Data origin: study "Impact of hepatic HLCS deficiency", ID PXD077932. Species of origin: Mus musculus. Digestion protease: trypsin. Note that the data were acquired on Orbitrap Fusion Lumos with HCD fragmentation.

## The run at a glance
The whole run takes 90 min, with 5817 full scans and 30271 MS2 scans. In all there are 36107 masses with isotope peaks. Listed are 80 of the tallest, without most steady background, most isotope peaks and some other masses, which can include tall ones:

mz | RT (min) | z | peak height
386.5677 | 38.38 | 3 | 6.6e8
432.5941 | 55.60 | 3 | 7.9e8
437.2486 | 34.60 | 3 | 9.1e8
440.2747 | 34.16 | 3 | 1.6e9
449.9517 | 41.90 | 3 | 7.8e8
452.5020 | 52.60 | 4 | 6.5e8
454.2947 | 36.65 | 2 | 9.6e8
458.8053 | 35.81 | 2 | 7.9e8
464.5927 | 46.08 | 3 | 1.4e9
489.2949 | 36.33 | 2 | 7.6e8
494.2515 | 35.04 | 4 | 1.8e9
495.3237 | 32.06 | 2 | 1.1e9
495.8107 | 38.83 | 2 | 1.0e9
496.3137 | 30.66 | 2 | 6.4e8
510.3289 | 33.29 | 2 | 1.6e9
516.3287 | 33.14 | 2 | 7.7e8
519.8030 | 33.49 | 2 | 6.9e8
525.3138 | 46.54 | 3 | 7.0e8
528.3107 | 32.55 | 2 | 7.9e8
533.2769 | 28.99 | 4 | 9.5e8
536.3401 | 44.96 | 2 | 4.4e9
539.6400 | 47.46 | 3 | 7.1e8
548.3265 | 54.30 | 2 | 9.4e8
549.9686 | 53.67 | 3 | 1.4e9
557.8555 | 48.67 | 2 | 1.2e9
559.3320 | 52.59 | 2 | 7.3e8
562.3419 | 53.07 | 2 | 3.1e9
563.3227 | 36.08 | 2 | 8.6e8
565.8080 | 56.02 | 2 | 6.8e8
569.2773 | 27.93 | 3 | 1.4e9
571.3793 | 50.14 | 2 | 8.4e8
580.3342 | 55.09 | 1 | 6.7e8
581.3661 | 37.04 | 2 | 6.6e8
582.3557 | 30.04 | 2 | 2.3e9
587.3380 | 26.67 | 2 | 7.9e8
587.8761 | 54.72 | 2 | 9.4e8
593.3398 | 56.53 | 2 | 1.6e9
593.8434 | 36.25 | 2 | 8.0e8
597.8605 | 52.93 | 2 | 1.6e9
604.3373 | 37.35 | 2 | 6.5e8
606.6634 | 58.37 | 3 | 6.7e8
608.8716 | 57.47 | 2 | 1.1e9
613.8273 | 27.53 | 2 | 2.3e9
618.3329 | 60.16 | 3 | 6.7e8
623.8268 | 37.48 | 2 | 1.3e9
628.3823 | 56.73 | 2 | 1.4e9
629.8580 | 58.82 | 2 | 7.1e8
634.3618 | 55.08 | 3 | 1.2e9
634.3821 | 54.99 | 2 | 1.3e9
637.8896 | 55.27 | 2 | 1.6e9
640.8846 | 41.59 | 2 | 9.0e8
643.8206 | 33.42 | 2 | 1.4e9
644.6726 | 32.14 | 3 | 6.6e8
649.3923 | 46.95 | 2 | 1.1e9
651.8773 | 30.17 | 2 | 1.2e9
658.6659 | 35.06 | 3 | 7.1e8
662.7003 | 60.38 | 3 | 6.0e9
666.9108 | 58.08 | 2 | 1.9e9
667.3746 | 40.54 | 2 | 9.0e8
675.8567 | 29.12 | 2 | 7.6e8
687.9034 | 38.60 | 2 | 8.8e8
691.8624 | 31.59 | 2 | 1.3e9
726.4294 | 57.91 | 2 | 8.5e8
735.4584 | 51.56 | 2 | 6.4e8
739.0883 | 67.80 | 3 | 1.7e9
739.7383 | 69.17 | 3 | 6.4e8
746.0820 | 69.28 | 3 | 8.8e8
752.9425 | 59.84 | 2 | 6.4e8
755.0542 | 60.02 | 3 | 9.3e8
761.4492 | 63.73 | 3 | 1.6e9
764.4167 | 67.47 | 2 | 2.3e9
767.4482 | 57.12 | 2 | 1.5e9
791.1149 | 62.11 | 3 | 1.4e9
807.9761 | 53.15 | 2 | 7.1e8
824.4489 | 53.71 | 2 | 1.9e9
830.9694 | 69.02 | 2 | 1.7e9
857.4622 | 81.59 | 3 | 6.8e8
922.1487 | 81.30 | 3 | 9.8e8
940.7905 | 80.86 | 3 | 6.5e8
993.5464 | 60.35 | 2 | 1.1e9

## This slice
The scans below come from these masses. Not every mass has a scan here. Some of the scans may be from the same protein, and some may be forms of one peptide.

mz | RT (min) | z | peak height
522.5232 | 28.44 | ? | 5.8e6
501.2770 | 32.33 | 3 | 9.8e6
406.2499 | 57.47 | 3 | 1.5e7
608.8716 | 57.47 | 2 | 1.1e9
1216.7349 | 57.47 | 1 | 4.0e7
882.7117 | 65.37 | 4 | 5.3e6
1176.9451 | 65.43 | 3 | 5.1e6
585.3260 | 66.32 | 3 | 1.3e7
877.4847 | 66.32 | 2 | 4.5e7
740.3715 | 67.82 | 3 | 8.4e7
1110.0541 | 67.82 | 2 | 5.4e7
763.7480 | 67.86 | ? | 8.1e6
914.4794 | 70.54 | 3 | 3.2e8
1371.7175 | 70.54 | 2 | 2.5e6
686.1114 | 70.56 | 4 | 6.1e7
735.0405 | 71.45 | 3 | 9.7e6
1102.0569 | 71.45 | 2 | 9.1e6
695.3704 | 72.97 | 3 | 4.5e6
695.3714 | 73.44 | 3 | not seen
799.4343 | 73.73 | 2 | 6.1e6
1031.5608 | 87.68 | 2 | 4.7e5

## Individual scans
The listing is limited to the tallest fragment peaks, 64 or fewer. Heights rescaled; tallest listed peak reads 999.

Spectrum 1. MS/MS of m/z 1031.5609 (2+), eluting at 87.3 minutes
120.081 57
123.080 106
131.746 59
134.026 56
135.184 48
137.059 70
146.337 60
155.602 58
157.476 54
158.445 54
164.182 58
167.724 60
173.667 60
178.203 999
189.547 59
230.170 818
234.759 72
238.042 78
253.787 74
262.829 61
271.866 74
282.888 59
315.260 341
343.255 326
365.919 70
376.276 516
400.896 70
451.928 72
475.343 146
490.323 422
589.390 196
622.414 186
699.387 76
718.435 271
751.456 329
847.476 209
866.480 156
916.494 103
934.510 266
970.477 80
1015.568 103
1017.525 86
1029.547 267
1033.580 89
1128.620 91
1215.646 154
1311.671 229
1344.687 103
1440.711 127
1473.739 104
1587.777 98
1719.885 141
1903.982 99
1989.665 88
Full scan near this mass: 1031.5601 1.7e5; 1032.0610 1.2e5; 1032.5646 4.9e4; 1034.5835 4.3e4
Peak annotations: 230.170 [whole tag]; 376.276 [y1+]; 490.323 [b2+]; 315.260 [a1+]; 751.456 [y4+]; 343.255 [b1+]; 718.435 [b4+]; 1029.547 [y6+]; 934.510 [b6+]; 1311.671 [b9+]; 847.476 [b5+]; 589.390 [b3+]; 622.414 [y3+]; 866.480 [y5+]; 1215.646 [y8+]; 475.343 [y2+]; 1719.885 [y12+]; 1440.711 [b10+]; 1473.739 [y10+]; 916.494 [b6-H2O+]; 1015.568 [b7-H2O+]; 1344.687 [y9+]; 1587.777 [b11+]; 1128.620 [y7+]; 1033.580 [b7+]; 120.081 [imm F]
Possible peptides:
  (tmt)-IFVEESVYDEFVK(tmt) (high, 99%)
Protein: Aldehyde dehydrogenase 1A1 (Aldh1a1, P24549)

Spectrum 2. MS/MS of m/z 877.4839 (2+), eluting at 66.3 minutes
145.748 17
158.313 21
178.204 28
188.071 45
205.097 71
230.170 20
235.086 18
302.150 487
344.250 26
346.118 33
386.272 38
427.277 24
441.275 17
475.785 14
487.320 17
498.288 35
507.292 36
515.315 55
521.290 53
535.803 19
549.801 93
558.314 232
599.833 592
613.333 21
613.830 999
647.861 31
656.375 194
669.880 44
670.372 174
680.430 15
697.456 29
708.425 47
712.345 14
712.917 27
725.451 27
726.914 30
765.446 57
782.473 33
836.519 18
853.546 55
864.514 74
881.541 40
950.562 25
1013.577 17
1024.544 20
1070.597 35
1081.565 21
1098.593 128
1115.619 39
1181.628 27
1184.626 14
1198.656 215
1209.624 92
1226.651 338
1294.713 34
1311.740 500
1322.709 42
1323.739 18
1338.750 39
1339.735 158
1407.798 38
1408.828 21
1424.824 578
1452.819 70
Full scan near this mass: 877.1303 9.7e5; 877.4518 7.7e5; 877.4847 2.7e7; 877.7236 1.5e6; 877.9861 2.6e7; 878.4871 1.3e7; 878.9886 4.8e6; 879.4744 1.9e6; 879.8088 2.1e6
Peak annotations: 613.830 [b9++]; 1424.824 [a11+]; 1311.740 [a10+]; 302.150 [y2+]; 1226.651 [b9+]; 1198.656 [a9+]; 656.375 [y5+]; 670.372 [b10++]; 1339.735 [b10+]; 1098.593 [b8+]; 549.801 [b8++]; 1209.624 [b9-NH3+]; 864.514 [b6-NH3+]; 205.097 [y1+]; 1452.819 [b11+]; 765.446 [b5-NH3+]; 515.315 [b2+]; 853.546 [a6+]; 521.290 [b7++]; 708.425 [b4-NH3+]; 1322.709 [b10-NH3+]; 881.541 [b6+]; 386.272 [b1+]; 498.288 [b2-NH3+]; 1070.597 [a8+]; 346.118 [C(cam)GQ internal]; 782.473 [b5+]; 726.914 [b11++]; 697.456 [a4+]; 725.451 [b4+]; 1081.565 [b8-NH3+]; 1024.544 [b7-NH3+]; 230.170 [whole tag]; 487.320 [a2+]; 441.275 [b6++]
Possible peptides:
  (tmt)-REPIGVC(cam)GQIIPW (high, 99%)
Protein: Aldehyde dehydrogenase 1A1 (Aldh1a1, P24549) (or a close relative)

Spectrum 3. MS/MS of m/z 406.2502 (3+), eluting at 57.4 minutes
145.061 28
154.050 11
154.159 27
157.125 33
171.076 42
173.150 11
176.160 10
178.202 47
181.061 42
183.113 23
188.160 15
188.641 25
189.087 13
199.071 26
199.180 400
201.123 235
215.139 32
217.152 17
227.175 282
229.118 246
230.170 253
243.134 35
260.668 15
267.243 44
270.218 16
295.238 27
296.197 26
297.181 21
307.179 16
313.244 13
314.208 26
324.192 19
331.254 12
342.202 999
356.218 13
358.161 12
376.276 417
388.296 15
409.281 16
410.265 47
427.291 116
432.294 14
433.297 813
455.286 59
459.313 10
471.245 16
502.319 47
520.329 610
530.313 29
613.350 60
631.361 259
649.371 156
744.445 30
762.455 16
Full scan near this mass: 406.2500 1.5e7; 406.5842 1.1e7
Peak annotations: 342.202 [b3+]; 433.297 [y2+]; 520.329 [y3+]; 376.276 [y1+]; 199.180 [a2+]; 227.175 [b2+]; 631.361 [y4-H2O+]; 230.170 [whole tag]; 229.118 [LD internal]; 201.123 [LD-CO internal]; 649.371 [y4+]; 427.291 [a4+]; 455.286 [b4+]; 502.319 [y3-H2O+]; 243.134 [IE internal]; 215.139 [IE-CO internal]; 744.445 [y5-H2O+]; 145.061 [SG internal]; 314.208 [a3+]; 188.641 [y1++]; 324.192 [b3-H2O+]; 217.152 [y2++]; 471.245 [DLIE internal]; 762.455 [y5+]; 260.668 [y3++]; 356.218 [LIE internal]
Possible peptides:
  ILDLIESGK(tmt) (high, 99%)
Protein: Aldehyde dehydrogenase 1A1 (Aldh1a1, P24549)

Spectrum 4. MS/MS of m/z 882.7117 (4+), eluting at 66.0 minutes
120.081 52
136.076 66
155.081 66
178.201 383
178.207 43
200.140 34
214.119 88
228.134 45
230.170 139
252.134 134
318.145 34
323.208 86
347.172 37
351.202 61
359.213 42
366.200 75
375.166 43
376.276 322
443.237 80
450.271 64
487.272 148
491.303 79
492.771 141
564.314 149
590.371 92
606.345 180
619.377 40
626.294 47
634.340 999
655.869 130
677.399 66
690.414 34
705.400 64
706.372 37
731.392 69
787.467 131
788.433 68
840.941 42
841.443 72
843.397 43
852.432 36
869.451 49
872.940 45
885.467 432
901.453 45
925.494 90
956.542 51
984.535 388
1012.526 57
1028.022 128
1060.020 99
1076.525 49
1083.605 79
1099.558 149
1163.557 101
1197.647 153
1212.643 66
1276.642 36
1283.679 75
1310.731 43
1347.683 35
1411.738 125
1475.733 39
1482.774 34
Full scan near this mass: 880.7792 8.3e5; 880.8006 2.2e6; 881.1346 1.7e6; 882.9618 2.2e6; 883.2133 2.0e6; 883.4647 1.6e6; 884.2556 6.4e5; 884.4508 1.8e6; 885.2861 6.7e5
Peak annotations: 634.340 [b4+]; 885.467 [b7+]; 984.535 [b8+]; 376.276 [y1+]; 606.345 [a4+]; 1197.647 [b10+]; 1099.558 [y8-CH4SO+]; 564.314 [PPGVVN internal]; 487.272 [b3+]; 230.170 [whole tag]; 252.134 [PPG internal]; 1028.022 [y19-CH4SO++]; 1411.738 [y12-CH4SO+]; 1163.557 [y8+]; 1060.020 [y19++]; 590.371 [y3+]; 925.494 [y6-CH4SO+]; 214.119 [VN internal]; 491.303 [y2+]; 1083.605 [b9+]; 1283.679 [y10-CH4SO+]; 841.443 [y15-CH4SO++ 13C]; 731.392 [b5+]; 788.433 [y5-CH4SO+]; 155.081 [PG internal]; 1212.643 [y9-CH4SO+]; 136.076 [imm Y]; 705.400 [y4+]; 450.271 [PPGVV internal]; 351.202 [PPGV internal]; 1012.526 [y7-CH4SO+]; 120.081 [imm F]; 956.542 [a8+]; 869.451 [y16-CH4SO++]; 1076.525 [y7+]; 872.940 [y15++]; 228.134 [NI internal]; 901.453 [y16++]; 1310.731 [b11+]; 375.166 [PGYG internal]; 359.213 [b1+]; 840.941 [y15-CH4SO++]; 1475.733 [y12+]; 852.432 [y5+]; 1276.642 [y9+]; 1347.683 [y10+]; 1482.774 [y13-CH4SO+]; 200.140 [NI-CO internal]; 318.145 [PGY internal]
Possible peptides:
  (tmt)-EAGFPPGVVNIVPGYGPTAGAAISSHM(ox)DVDK(tmt) (high, 99%)
Protein: Aldehyde dehydrogenase 1A1 (Aldh1a1, P24549)

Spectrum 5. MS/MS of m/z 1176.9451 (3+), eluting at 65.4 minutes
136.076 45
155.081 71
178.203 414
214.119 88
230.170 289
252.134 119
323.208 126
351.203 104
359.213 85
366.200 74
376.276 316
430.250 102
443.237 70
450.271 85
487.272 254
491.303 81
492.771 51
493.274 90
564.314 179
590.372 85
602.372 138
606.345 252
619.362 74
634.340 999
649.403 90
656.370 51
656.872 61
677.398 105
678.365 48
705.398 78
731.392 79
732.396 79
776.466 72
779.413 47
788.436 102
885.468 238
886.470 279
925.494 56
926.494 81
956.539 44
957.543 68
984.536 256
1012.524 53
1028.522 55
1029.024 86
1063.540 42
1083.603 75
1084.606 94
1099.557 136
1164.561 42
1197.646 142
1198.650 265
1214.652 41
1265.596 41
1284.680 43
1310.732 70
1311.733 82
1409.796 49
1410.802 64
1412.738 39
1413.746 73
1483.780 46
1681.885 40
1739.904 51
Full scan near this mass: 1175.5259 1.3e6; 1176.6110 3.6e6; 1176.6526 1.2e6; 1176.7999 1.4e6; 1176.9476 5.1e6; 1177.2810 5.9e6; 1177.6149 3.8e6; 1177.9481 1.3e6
Peak annotations: 634.340 [b4+]; 376.276 [y1+]; 230.170 [whole tag]; 886.470 [b7+ 13C]; 1198.650 [b10+ 13C]; 984.536 [b8+]; 487.272 [b3+]; 606.345 [a4+]; 885.468 [b7+]; 564.314 [PPGVVN internal]; 1197.646 [b10+]; 1099.557 [y8-CH4SO+]; 252.134 [PPG internal]; 351.203 [PPGV internal]; 430.250 [b2+]; 788.436 [y5-CH4SO+]; 1084.606 [b9+ 13C]; 590.372 [y3+]; 359.213 [b1+]; 450.271 [PPGVV internal]; 1311.733 [b11+ 13C]; 926.494 [y6-CH4SO+ 13C]; 491.303 [y2+]; 732.396 [b5+ 13C]; 731.392 [b5+]; 705.398 [y4+]; 1083.603 [b9+]; 1310.732 [b11+]; 957.543 [a8+ 13C]; 1410.802 [b12+ 13C]; 925.494 [y6-CH4SO+]; 1012.524 [y7-CH4SO+]; 1409.796 [b12+]; 136.076 [imm Y]; 956.539 [a8+]
Possible peptides:
  (tmt)-EAGFPPGVVNIVPGYGPTAGAAISSHM(ox)DVDK(tmt) via the M+1 peak (fairly high, 85%)
Protein: Aldehyde dehydrogenase 1A1 (Aldh1a1, P24549)

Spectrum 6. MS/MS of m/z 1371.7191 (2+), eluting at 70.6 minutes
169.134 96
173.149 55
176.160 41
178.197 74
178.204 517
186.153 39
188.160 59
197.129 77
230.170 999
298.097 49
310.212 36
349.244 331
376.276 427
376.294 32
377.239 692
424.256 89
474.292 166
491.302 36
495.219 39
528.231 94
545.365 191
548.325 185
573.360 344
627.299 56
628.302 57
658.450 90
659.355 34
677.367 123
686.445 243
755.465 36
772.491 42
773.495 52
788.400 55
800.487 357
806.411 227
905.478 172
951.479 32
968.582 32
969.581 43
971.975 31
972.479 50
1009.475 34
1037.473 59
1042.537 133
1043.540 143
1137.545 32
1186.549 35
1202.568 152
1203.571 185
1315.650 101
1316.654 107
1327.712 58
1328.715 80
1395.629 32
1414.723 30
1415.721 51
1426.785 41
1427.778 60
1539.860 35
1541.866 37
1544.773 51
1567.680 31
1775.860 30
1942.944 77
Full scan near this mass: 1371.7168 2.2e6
Peak annotations: 230.170 [whole tag]; 377.239 [b1+]; 376.276 [y1+]; 800.487 [b5+]; 573.360 [b3+]; 349.244 [a1+]; 686.445 [b4+]; 806.411 [y5+]; 545.365 [a3+]; 548.325 [y3+]; 1203.571 [y8+ 13C]; 905.478 [y6+]; 474.292 [b2+]; 1202.568 [y8+]; 1043.540 [y7+ 13C]; 1042.537 [y7+]; 677.367 [y4+]; 1316.654 [y9+ 13C]; 1315.650 [y9+]; 169.134 [PV-CO internal]; 528.231 [PATEE internal]; 658.450 [a4+]; 424.256 [PVLN internal]; 1328.715 [b10+ 13C]; 197.129 [PV internal]; 1427.778 [b11+ 13C]; 1327.712 [b10+]; 628.302 [PATEEV internal 13C]; 627.299 [PATEEV internal]; 788.400 [y5-H2O+]; 773.495 [a5+ 13C]; 1415.721 [y10+ 13C]; 298.097 [C(cam)H internal]; 969.581 [b7+ 13C]; 772.491 [a5+]; 1426.785 [b11+]; 495.219 [HVEE internal]; 310.212 [PVL internal]; 491.302 [y2+]; 1539.860 [b12+]; 659.355 [y4-H2O+]; 968.582 [b7+]; 1414.723 [y10+]
Possible peptides:
  (tmt)-FPVLNPATEEVIC(cam)HVEEGDK(tmt) via the M+1 peak (high, 99%)
Protein: Aldehyde dehydrogenase 1A1 (Aldh1a1, P24549) (or a close relative)

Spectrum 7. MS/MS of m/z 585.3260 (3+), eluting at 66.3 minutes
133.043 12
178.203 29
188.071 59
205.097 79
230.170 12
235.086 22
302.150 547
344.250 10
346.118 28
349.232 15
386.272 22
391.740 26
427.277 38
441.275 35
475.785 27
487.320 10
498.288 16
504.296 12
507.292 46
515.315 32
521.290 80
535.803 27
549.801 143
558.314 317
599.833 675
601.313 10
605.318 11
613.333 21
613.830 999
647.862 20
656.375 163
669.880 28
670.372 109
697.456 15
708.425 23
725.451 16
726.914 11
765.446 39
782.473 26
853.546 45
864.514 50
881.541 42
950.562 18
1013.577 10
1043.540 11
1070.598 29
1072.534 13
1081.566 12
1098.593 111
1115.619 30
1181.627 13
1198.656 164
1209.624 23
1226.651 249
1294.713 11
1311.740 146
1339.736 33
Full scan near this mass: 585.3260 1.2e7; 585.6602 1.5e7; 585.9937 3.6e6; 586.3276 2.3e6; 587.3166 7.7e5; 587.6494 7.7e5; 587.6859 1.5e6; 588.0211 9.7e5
Same neutral mass as scan 2, in a different charge state and at about the same time. The peaks in common include that scan's b9+, b9++, b10+, b10++, b11++, y1+, y2+ and y5+.
Peak annotations: 613.830 [b9++]; 302.150 [y2+]; 1226.651 [b9+]; 1198.656 [a9+]; 656.375 [y5+]; 1311.740 [a10+]; 549.801 [b8++]; 1098.593 [b8+]; 670.372 [b10++]; 521.290 [b7++]; 205.097 [y1+]; 864.514 [b6-NH3+]; 853.546 [a6+]; 881.541 [b6+]; 765.446 [b5-NH3+]; 441.275 [b6++]; 1339.736 [b10+]; 515.315 [b2+]; 1070.598 [a8+]; 346.118 [C(cam)GQ internal]; 391.740 [b5++]; 782.473 [b5+]; 708.425 [b4-NH3+]; 1209.624 [b9-NH3+]; 386.272 [b1+]; 725.451 [b4+]; 498.288 [b2-NH3+]; 697.456 [a4+]; 133.043 [imm C(cam)]; 230.170 [whole tag]; 1081.566 [b8-NH3+]; 726.914 [b11++]; 605.318 [b9-NH3++]; 487.320 [a2+]
Possible peptides:
  (tmt)-REPIGVC(cam)GQIIPW (high, 99%)
Protein: Aldehyde dehydrogenase 1A1 (Aldh1a1, P24549) (or a close relative)

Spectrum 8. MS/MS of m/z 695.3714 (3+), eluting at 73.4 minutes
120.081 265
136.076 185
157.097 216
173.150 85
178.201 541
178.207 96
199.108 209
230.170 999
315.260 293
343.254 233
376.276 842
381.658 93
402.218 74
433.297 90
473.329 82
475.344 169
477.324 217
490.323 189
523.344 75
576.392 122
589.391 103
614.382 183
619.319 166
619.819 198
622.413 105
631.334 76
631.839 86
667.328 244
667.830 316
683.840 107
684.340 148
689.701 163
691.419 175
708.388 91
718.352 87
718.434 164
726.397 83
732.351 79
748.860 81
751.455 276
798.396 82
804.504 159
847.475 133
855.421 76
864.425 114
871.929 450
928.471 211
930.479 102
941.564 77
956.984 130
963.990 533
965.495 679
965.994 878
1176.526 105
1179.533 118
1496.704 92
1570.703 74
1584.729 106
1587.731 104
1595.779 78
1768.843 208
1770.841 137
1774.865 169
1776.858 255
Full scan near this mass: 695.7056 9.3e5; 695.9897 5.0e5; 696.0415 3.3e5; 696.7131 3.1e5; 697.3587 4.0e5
Relative to scan 1, this peptide measures about 21.99 Da heavier. Recurring here: that scan's b2+, b3+, b4+, b5+, y1+, y2+, y3+ and y4+.
Peak annotations: 230.170 [whole tag]; 376.276 [y1+]; 315.260 [a1+]; 751.455 [y4+]; 120.081 [imm F]; 343.254 [b1+]; 619.819 [y8++ 13C]; 490.323 [b2+]; 136.076 [imm Y]; 475.344 [y2+]; 619.319 [y8++]; 718.434 [b4+]; 689.701 [precursor-NH3+++]; 684.340 [y9++ 13C]; 847.475 [b5+]; 683.840 [y9++]; 622.413 [y3+]; 589.391 [b3+]
Possible peptides:
  (tmt)-IFVEESVYDEFVK(tmt) + a sodium ion in place of a proton (+21.982 Da) (site open) (fairly high, 90%)
Protein: Aldehyde dehydrogenase 1A1 (Aldh1a1, P24549)

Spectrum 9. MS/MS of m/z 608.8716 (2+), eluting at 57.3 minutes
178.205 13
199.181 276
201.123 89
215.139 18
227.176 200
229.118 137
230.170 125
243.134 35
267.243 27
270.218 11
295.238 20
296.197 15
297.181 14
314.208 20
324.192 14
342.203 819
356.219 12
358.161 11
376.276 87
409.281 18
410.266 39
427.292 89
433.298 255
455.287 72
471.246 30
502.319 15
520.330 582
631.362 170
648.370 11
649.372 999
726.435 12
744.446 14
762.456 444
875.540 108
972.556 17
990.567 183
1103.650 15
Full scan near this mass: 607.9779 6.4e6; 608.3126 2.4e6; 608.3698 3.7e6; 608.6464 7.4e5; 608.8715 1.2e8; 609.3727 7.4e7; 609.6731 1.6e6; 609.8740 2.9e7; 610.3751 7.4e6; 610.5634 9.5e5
Same neutral mass as scan 3, at another charge and at about the same time. The peaks in common include that scan's b2+, b3+, b4+, y1+, y2+, y3+, y4+ and y5+.
Peak annotations: 649.372 [y4+]; 342.203 [b3+]; 520.330 [y3+]; 762.456 [y5+]; 199.181 [a2+]; 433.298 [y2+]; 227.176 [b2+]; 990.567 [y7+]; 631.362 [y4-H2O+]; 229.118 [LD internal]; 230.170 [whole tag]; 875.540 [y6+]; 427.292 [a4+]; 201.123 [LD-CO internal]; 376.276 [y1+]; 455.287 [b4+]; 243.134 [IE internal]; 471.246 [DLIE internal]; 314.208 [a3+]; 215.139 [IE-CO internal]; 972.556 [y7-H2O+]; 502.319 [y3-H2O+]; 1103.650 [y8+]; 324.192 [b3-H2O+]; 744.446 [y5-H2O+]; 356.219 [LIE internal]
Possible peptides:
  ILDLIESGK(tmt) (high, 99%)
Protein: Aldehyde dehydrogenase 1A1 (Aldh1a1, P24549)

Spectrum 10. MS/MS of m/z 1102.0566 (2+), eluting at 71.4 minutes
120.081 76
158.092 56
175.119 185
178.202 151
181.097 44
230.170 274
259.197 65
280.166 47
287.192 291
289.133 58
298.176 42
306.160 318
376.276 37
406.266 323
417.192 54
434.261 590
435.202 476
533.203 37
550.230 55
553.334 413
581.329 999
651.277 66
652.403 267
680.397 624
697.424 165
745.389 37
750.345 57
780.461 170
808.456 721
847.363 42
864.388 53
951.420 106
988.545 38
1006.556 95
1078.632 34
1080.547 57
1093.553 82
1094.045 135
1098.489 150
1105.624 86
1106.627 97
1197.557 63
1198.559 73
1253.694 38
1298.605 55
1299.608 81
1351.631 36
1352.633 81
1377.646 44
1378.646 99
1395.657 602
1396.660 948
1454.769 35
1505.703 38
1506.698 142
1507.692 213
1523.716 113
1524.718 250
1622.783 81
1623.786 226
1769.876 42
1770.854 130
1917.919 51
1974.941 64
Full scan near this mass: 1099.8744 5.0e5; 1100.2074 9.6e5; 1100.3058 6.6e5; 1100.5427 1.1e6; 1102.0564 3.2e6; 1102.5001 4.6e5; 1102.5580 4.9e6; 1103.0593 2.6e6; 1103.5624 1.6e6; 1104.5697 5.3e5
Peak annotations: 581.329 [b3+]; 1396.660 [y12+ 13C]; 808.456 [b5+]; 680.397 [b4+]; 1395.657 [y12+]; 434.261 [b2+]; 435.202 [y3+]; 553.334 [a3+]; 406.266 [a2+]; 306.160 [y2+]; 287.192 [b1+]; 230.170 [whole tag]; 652.403 [a4+]; 1507.692 [y13-NH3+ 13C]; 175.119 [y1+]; 780.461 [a5+]; 1098.489 [y9+]; 1506.698 [y13-NH3+]; 1523.716 [y13+]; 951.420 [y8+]; 1106.627 [b8+ 13C]; 1006.556 [b7+]; 1105.624 [b8+]; 1093.553 [precursor-NH3++]; 1299.608 [y11+ 13C]; 1622.783 [y14+]; 120.081 [imm F]; 1198.559 [y10+ 13C]; 651.277 [y5+]; 259.197 [a1+]; 1197.557 [y10+]; 289.133 [y2-NH3+]; 750.345 [y6+]; 158.092 [y1-NH3+]; 1298.605 [y11+]; 550.230 [y4+]; 417.192 [y3-H2O+]; 864.388 [y7+]; 280.166 [PTV-H2O internal]; 1377.646 [y12-H2O+]; 298.176 [PTV internal]; 847.363 [y7-NH3+]; 1505.703 [y13-H2O+]; 988.545 [b7-H2O+]; 533.203 [y4-NH3+]
Possible peptides:
  (tmt)-GFFVQPTVFSNVTDEMR (high, 99%)
Protein: Aldehyde dehydrogenase 1A1 (Aldh1a1, P24549) (or a close relative)

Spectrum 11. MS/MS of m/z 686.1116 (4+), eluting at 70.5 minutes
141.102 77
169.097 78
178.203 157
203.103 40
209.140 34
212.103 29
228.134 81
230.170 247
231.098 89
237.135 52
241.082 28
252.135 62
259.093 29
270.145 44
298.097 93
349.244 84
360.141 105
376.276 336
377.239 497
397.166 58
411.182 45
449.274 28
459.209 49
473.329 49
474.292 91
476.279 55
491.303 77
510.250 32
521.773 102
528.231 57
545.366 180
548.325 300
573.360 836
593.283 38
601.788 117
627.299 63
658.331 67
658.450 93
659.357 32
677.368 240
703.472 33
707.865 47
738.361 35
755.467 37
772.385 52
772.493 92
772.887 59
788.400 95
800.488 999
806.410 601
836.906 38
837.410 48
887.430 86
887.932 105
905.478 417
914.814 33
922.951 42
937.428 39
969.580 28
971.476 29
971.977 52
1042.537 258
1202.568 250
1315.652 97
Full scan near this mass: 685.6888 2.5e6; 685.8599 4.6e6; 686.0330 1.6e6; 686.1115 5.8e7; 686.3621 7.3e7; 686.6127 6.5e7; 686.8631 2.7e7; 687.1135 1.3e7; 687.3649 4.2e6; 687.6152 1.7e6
Peak annotations: 800.488 [b5+]; 573.360 [b3+]; 806.410 [y5+]; 377.239 [b1+]; 905.478 [y6+]; 376.276 [y1+]; 548.325 [y3+]; 1042.537 [y7+]; 1202.568 [y8+]; 230.170 [whole tag]; 677.368 [y4+]; 545.366 [a3+]; 601.788 [y8++]; 887.932 [y13++ 13C]; 360.141 [TEE internal]; 521.773 [y7++]; 1315.652 [y9+]; 788.400 [y5-H2O+]; 298.097 [C(cam)H internal]; 772.493 [a5+]; 474.292 [b2+]; 231.098 [TE internal]; 887.430 [y13++]; 349.244 [a1+]; 228.134 [LN internal]; 169.097 [PA internal]; 141.102 [PA-CO internal]; 491.303 [y2+]; 658.331 [y9++]; 627.299 [PATEEV internal]; 252.135 [PAT-H2O internal]; 772.887 [y11++ 13C]; 397.166 [C(cam)HV internal]; 528.231 [PATEE internal]; 971.977 [y15++ 13C]; 237.135 [HV internal]; 772.385 [y11++]; 459.209 [TEEV internal]; 837.410 [y12++ 13C]; 707.865 [y10++]; 411.182 [IC(cam)H internal]; 270.145 [PAT internal]; 922.951 [y14++]; 203.103 [TE-CO internal]; 836.906 [y12++]; 209.140 [HV-CO internal]; 510.250 [VIC(cam)H internal]; 659.357 [y4-H2O+]; 212.103 [NP internal]; 971.476 [y15++]; 259.093 [EE internal]; 241.082 [EE-H2O internal]
Possible peptides:
  (tmt)-FPVLNPATEEVIC(cam)HVEEGDK(tmt) (high, 99%)
Protein: Aldehyde dehydrogenase 1A1 (Aldh1a1, P24549) (or a close relative)

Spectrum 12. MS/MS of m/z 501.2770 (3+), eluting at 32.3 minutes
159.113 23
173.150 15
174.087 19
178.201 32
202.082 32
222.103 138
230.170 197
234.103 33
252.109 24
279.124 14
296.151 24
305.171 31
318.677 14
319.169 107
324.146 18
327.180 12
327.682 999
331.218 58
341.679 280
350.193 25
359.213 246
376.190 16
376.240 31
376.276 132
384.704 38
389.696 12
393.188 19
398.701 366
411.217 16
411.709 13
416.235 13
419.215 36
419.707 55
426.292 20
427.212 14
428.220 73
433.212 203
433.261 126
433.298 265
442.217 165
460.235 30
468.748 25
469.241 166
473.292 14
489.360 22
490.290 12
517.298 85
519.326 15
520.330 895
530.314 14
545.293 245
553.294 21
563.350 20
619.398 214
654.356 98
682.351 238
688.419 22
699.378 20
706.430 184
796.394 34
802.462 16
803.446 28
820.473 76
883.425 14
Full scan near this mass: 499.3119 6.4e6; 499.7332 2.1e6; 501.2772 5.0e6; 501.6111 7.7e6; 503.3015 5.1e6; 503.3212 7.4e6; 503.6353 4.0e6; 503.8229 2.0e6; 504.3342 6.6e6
Peak annotations: 520.330 [y3+]; 398.701 [b4++]; 341.679 [b3++]; 433.298 [y2+]; 359.213 [b1+]; 545.293 [b2+]; 682.351 [b3+]; 619.398 [y4+]; 433.212 [b5-H2O++]; 230.170 [whole tag]; 706.430 [y5+]; 442.217 [b5++]; 376.276 [y1+]; 654.356 [a3+]; 517.298 [a2+]; 820.473 [y6+]; 331.218 [a1+]; 796.394 [b4+]; 202.082 [NS internal]; 803.446 [y6-NH3+]; 296.151 [WH-CO internal]; 252.109 [HN internal]; 688.419 [y5-H2O+]; 174.087 [NS-CO internal]; 324.146 [WH internal]; 802.462 [y6-H2O+]; 883.425 [b5+]; 389.696 [b4-H2O++]
Possible peptides:
  (tmt)-EWHNSVSGK(tmt) (high, 99%)
Protein: Aldehyde dehydrogenase 1A1 (Aldh1a1, P24549)

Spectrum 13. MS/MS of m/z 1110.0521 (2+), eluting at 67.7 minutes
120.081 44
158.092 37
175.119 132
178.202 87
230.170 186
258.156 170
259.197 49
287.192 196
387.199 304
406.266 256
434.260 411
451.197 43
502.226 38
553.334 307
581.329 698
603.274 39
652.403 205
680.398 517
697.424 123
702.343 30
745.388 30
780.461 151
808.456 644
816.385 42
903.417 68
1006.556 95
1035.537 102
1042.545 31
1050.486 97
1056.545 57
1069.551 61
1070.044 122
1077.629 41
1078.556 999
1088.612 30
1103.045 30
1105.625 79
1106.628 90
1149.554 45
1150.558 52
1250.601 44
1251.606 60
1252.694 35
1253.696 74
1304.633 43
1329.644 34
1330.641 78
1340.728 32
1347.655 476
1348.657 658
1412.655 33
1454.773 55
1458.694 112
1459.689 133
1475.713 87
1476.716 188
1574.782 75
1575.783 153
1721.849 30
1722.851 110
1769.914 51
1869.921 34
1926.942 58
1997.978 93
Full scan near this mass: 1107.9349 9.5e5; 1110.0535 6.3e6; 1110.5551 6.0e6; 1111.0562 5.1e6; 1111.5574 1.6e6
Compared with scan 10, this peptide measures about 15.99 Da heavier. Shared peaks include scan 10's b1+, b2+, b3+, b4+, b5+, b7+, b8+ and y1+. Moved by the same mass: scan 10's y3+ to 451.197.
Peak annotations: 581.329 [b3+]; 1348.657 [y12-CH4SO+ 13C]; 808.456 [b5+]; 680.398 [b4+]; 1347.655 [y12-CH4SO+]; 434.260 [b2+]; 553.334 [a3+]; 387.199 [y3-CH4SO+]; 406.266 [a2+]; 652.403 [a4+]; 287.192 [b1+]; 230.170 [whole tag]; 258.156 [y2-CH4SO+]; 780.461 [a5+]; 175.119 [y1+]; 1050.486 [y9-CH4SO+]; 1006.556 [b7+]; 1106.628 [b8+ 13C]; 1475.713 [y13-CH4SO+]; 1105.625 [b8+]; 1574.782 [y14-CH4SO+]; 903.417 [y8-CH4SO+]; 1251.606 [y11-CH4SO+ 13C]; 1150.558 [y10-CH4SO+ 13C]; 259.197 [a1+]; 1149.554 [y10-CH4SO+]; 1250.601 [y11-CH4SO+]; 120.081 [imm F]; 451.197 [y3+]; 816.385 [y7-CH4SO+]; 1077.629 [a8+]; 603.274 [y5-CH4SO+]; 502.226 [y4-CH4SO+]; 158.092 [y1-NH3+]; 1252.694 [b9+]; 702.343 [y6-CH4SO+]; 1721.849 [y15-CH4SO+]
Possible peptides:
  (tmt)-GFFVQPTVFSNVTDEM(ox)R (high, 99%)
Protein: Aldehyde dehydrogenase 1A1 (Aldh1a1, P24549) (or a close relative)

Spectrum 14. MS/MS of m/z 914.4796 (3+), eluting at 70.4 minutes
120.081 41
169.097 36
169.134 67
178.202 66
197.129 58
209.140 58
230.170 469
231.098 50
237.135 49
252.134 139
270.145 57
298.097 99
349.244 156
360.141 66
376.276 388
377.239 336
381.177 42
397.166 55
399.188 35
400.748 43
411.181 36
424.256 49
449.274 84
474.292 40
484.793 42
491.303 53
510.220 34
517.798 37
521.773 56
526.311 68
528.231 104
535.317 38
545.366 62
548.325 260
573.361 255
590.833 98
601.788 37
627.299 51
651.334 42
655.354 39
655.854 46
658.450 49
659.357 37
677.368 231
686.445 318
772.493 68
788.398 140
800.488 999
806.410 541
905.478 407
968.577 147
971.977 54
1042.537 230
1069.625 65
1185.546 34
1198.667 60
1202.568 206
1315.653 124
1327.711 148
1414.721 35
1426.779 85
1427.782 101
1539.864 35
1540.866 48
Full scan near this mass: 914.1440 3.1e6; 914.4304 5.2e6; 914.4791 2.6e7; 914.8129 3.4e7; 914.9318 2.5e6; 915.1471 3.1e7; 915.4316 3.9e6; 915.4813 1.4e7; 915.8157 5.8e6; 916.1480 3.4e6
Same neutral mass as scan 11, in a different charge state and at about the same time. The peaks in common include scan 11's y4+, y5+, y6+, y7+, y7++, y8+, y8++ and y9+.
Peak annotations: 800.488 [b5+]; 806.410 [y5+]; 230.170 [whole tag]; 905.478 [y6+]; 376.276 [y1+]; 377.239 [b1+]; 686.445 [b4+]; 548.325 [y3+]; 573.361 [b3+]; 677.368 [y4+]; 1042.537 [y7+]; 1202.568 [y8+]; 349.244 [a1+]; 1327.711 [b10+]; 968.577 [b7+]; 788.398 [y5-H2O+]; 252.134 [PAT-H2O internal]; 1315.653 [y9+]; 528.231 [PATEE internal]; 1427.782 [b11+ 13C]; 298.097 [C(cam)H internal]; 1426.779 [b11+]; 772.493 [a5+]; 169.134 [PV-CO internal]; 360.141 [TEE internal]; 1069.625 [b8+]; 545.366 [a3+]; 1198.667 [b9+]; 197.129 [PV internal]; 209.140 [HV-CO internal]; 270.145 [PAT internal]; 521.773 [y7++]; 397.166 [C(cam)HV internal]; 491.303 [y2+]; 627.299 [PATEEV internal]; 231.098 [TE internal]; 237.135 [HV internal]; 424.256 [PVLN internal]; 658.450 [a4+]; 1540.866 [b12+ 13C]; 120.081 [imm F]; 474.292 [b2+]; 659.357 [y4-H2O+]; 601.788 [y8++]; 411.181 [IC(cam)H internal]; 169.097 [PA internal]; 399.188 [PATE internal]; 1539.864 [b12+]; 1414.721 [y10+]; 1185.546 [y8-NH3+]
Possible peptides:
  (tmt)-FPVLNPATEEVIC(cam)HVEEGDK(tmt) (high, 99%)
Protein: Aldehyde dehydrogenase 1A1 (Aldh1a1, P24549) (or a close relative)

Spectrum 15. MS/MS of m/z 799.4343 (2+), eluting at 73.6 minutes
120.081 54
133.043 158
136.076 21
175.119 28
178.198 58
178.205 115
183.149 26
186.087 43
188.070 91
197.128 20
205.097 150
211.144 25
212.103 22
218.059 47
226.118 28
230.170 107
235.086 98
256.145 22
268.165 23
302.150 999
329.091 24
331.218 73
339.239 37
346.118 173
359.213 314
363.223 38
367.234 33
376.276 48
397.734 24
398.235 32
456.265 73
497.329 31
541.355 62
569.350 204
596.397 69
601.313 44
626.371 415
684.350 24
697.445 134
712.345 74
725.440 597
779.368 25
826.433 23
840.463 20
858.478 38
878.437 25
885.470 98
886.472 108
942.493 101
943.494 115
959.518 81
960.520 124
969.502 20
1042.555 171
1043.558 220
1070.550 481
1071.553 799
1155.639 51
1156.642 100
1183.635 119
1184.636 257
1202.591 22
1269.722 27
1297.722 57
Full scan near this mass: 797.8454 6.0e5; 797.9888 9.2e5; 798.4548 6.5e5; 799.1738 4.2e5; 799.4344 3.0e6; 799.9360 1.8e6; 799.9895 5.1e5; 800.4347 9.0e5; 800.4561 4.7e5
Against scan 2, this peptide measures about 156.10 Da lighter. Shared peaks include that scan's y1+ and y2+. Shifted by that mass: that scan's b2+ to 359.213 (b1+ here), b4+ to 569.350 (b3+ here), b5+ to 626.371 (b4+ here), b6+ to 725.440 (b5+ here), b8+ to 942.493 (b7+ here).
Peak annotations: 302.150 [y2+]; 725.440 [b5+]; 1070.550 [b8+]; 626.371 [b4+]; 359.213 [b1+]; 1043.558 [a8+ 13C]; 569.350 [b3+]; 346.118 [C(cam)GQ internal]; 1042.555 [a8+]; 133.043 [imm C(cam)]; 205.097 [y1+]; 697.445 [a5+]; 1183.635 [b9+]; 943.494 [b7+ 13C]; 886.472 [b6+ 13C]; 230.170 [whole tag]; 942.493 [b7+]; 885.470 [b6+]; 331.218 [a1+]; 456.265 [b2+]; 541.355 [a3+]; 1155.639 [a9+]; 218.059 [C(cam)G internal]; 186.087 [GQ internal]; 367.234 [PIGV internal]; 183.149 [PI-CO internal]; 211.144 [PI internal]; 268.165 [PIG internal]
Possible peptides:
  (tmt)-EPIGVC(cam)GQIIPW (high, 99%)
Protein: Aldehyde dehydrogenase 1A1 (Aldh1a1, P24549) (or a close relative)

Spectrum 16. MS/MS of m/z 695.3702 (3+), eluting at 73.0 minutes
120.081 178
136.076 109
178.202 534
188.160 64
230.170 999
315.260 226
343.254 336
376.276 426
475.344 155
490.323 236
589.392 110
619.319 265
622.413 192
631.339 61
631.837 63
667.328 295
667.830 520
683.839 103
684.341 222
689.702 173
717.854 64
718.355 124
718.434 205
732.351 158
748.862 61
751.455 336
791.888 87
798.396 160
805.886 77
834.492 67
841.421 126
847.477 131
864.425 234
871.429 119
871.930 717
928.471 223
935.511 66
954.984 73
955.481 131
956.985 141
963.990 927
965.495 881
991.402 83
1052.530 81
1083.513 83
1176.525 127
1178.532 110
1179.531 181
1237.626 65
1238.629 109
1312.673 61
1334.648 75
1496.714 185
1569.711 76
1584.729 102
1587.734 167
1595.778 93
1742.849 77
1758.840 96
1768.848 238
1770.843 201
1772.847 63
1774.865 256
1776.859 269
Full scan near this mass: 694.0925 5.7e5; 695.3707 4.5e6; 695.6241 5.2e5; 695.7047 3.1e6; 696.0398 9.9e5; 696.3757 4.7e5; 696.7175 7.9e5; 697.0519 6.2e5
Same precursor as scan 8 and at about the same time. Shared peaks include scan 8's b4+, b5+, y1+, y2+, y3+, y4+, y8++ and y9++.
Peak annotations: 230.170 [whole tag]; 376.276 [y1+]; 343.254 [b1+]; 751.455 [y4+]; 619.319 [y8++]; 490.323 [b2+]; 315.260 [a1+]; 718.434 [b4+]; 622.413 [y3+]; 120.081 [imm F]; 689.702 [precursor-NH3+++]; 475.344 [y2+]; 847.477 [b5+]; 871.429 [y12++]; 589.392 [b3+]; 136.076 [imm Y]; 683.839 [y9++]; 1237.626 [y8+]
Possible peptides:
  (tmt)-IFVEESVYDEFVK(tmt), carrying a sodium ion in place of a proton (+21.982 Da) at an undetermined site (fairly high, 90%)
Protein: Aldehyde dehydrogenase 1A1 (Aldh1a1, P24549)

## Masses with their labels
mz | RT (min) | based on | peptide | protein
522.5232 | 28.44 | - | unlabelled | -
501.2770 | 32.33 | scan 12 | (tmt)-EWHNSVSGK(tmt) | Aldh1a1
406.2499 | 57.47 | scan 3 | ILDLIESGK(tmt) | Aldh1a1
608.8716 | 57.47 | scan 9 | ILDLIESGK(tmt) | Aldh1a1
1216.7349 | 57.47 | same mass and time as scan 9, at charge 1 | ILDLIESGK(tmt) | Aldh1a1
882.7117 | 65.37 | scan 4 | (tmt)-EAGFPPGVVNIVPGYGPTAGAAISSHM(ox)DVDK(tmt) | Aldh1a1
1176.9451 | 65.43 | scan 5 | (tmt)-EAGFPPGVVNIVPGYGPTAGAAISSHM(ox)DVDK(tmt) via the M+1 peak | Aldh1a1
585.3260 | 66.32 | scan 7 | (tmt)-REPIGVC(cam)GQIIPW | Aldh1a1 (or a close relative)
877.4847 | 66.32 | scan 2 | (tmt)-REPIGVC(cam)GQIIPW | Aldh1a1 (or a close relative)
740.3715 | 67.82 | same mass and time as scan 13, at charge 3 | (tmt)-GFFVQPTVFSNVTDEM(ox)R | Aldh1a1 (or a close relative)
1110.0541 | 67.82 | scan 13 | (tmt)-GFFVQPTVFSNVTDEM(ox)R | Aldh1a1 (or a close relative)
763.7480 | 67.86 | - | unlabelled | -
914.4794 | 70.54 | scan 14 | (tmt)-FPVLNPATEEVIC(cam)HVEEGDK(tmt) | Aldh1a1 (or a close relative)
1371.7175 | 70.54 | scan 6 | (tmt)-FPVLNPATEEVIC(cam)HVEEGDK(tmt) via the M+1 peak | Aldh1a1 (or a close relative)
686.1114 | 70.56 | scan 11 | (tmt)-FPVLNPATEEVIC(cam)HVEEGDK(tmt) | Aldh1a1 (or a close relative)
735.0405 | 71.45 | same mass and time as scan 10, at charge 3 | (tmt)-GFFVQPTVFSNVTDEMR | Aldh1a1 (or a close relative)
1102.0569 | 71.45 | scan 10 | (tmt)-GFFVQPTVFSNVTDEMR | Aldh1a1 (or a close relative)
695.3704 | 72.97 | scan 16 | (tmt)-IFVEESVYDEFVK(tmt) and a sodium ion in place of a proton (+21.982 Da), position not fixed by the fragments | Aldh1a1
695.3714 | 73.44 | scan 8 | (tmt)-IFVEESVYDEFVK(tmt) + a sodium ion in place of a proton (+21.982 Da) (site open) | Aldh1a1
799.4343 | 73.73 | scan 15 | (tmt)-EPIGVC(cam)GQIIPW | Aldh1a1 (or a close relative)
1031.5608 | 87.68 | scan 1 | (tmt)-IFVEESVYDEFVK(tmt) | Aldh1a1

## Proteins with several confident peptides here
- Scans 1, 2, 3, 4, 5, 6, 7, 8, 9, 10, 11, 12, 13, 14, 15 and 16: 8 peptides of Aldehyde dehydrogenase 1A1 (Aldh1a1, P24549). These scans cover residues 28-36, 38-57, 157-169, 211-241, 309-321, 354-362 and 379-395 of its 501 residues. 4 of the peptides could also come from a close relative.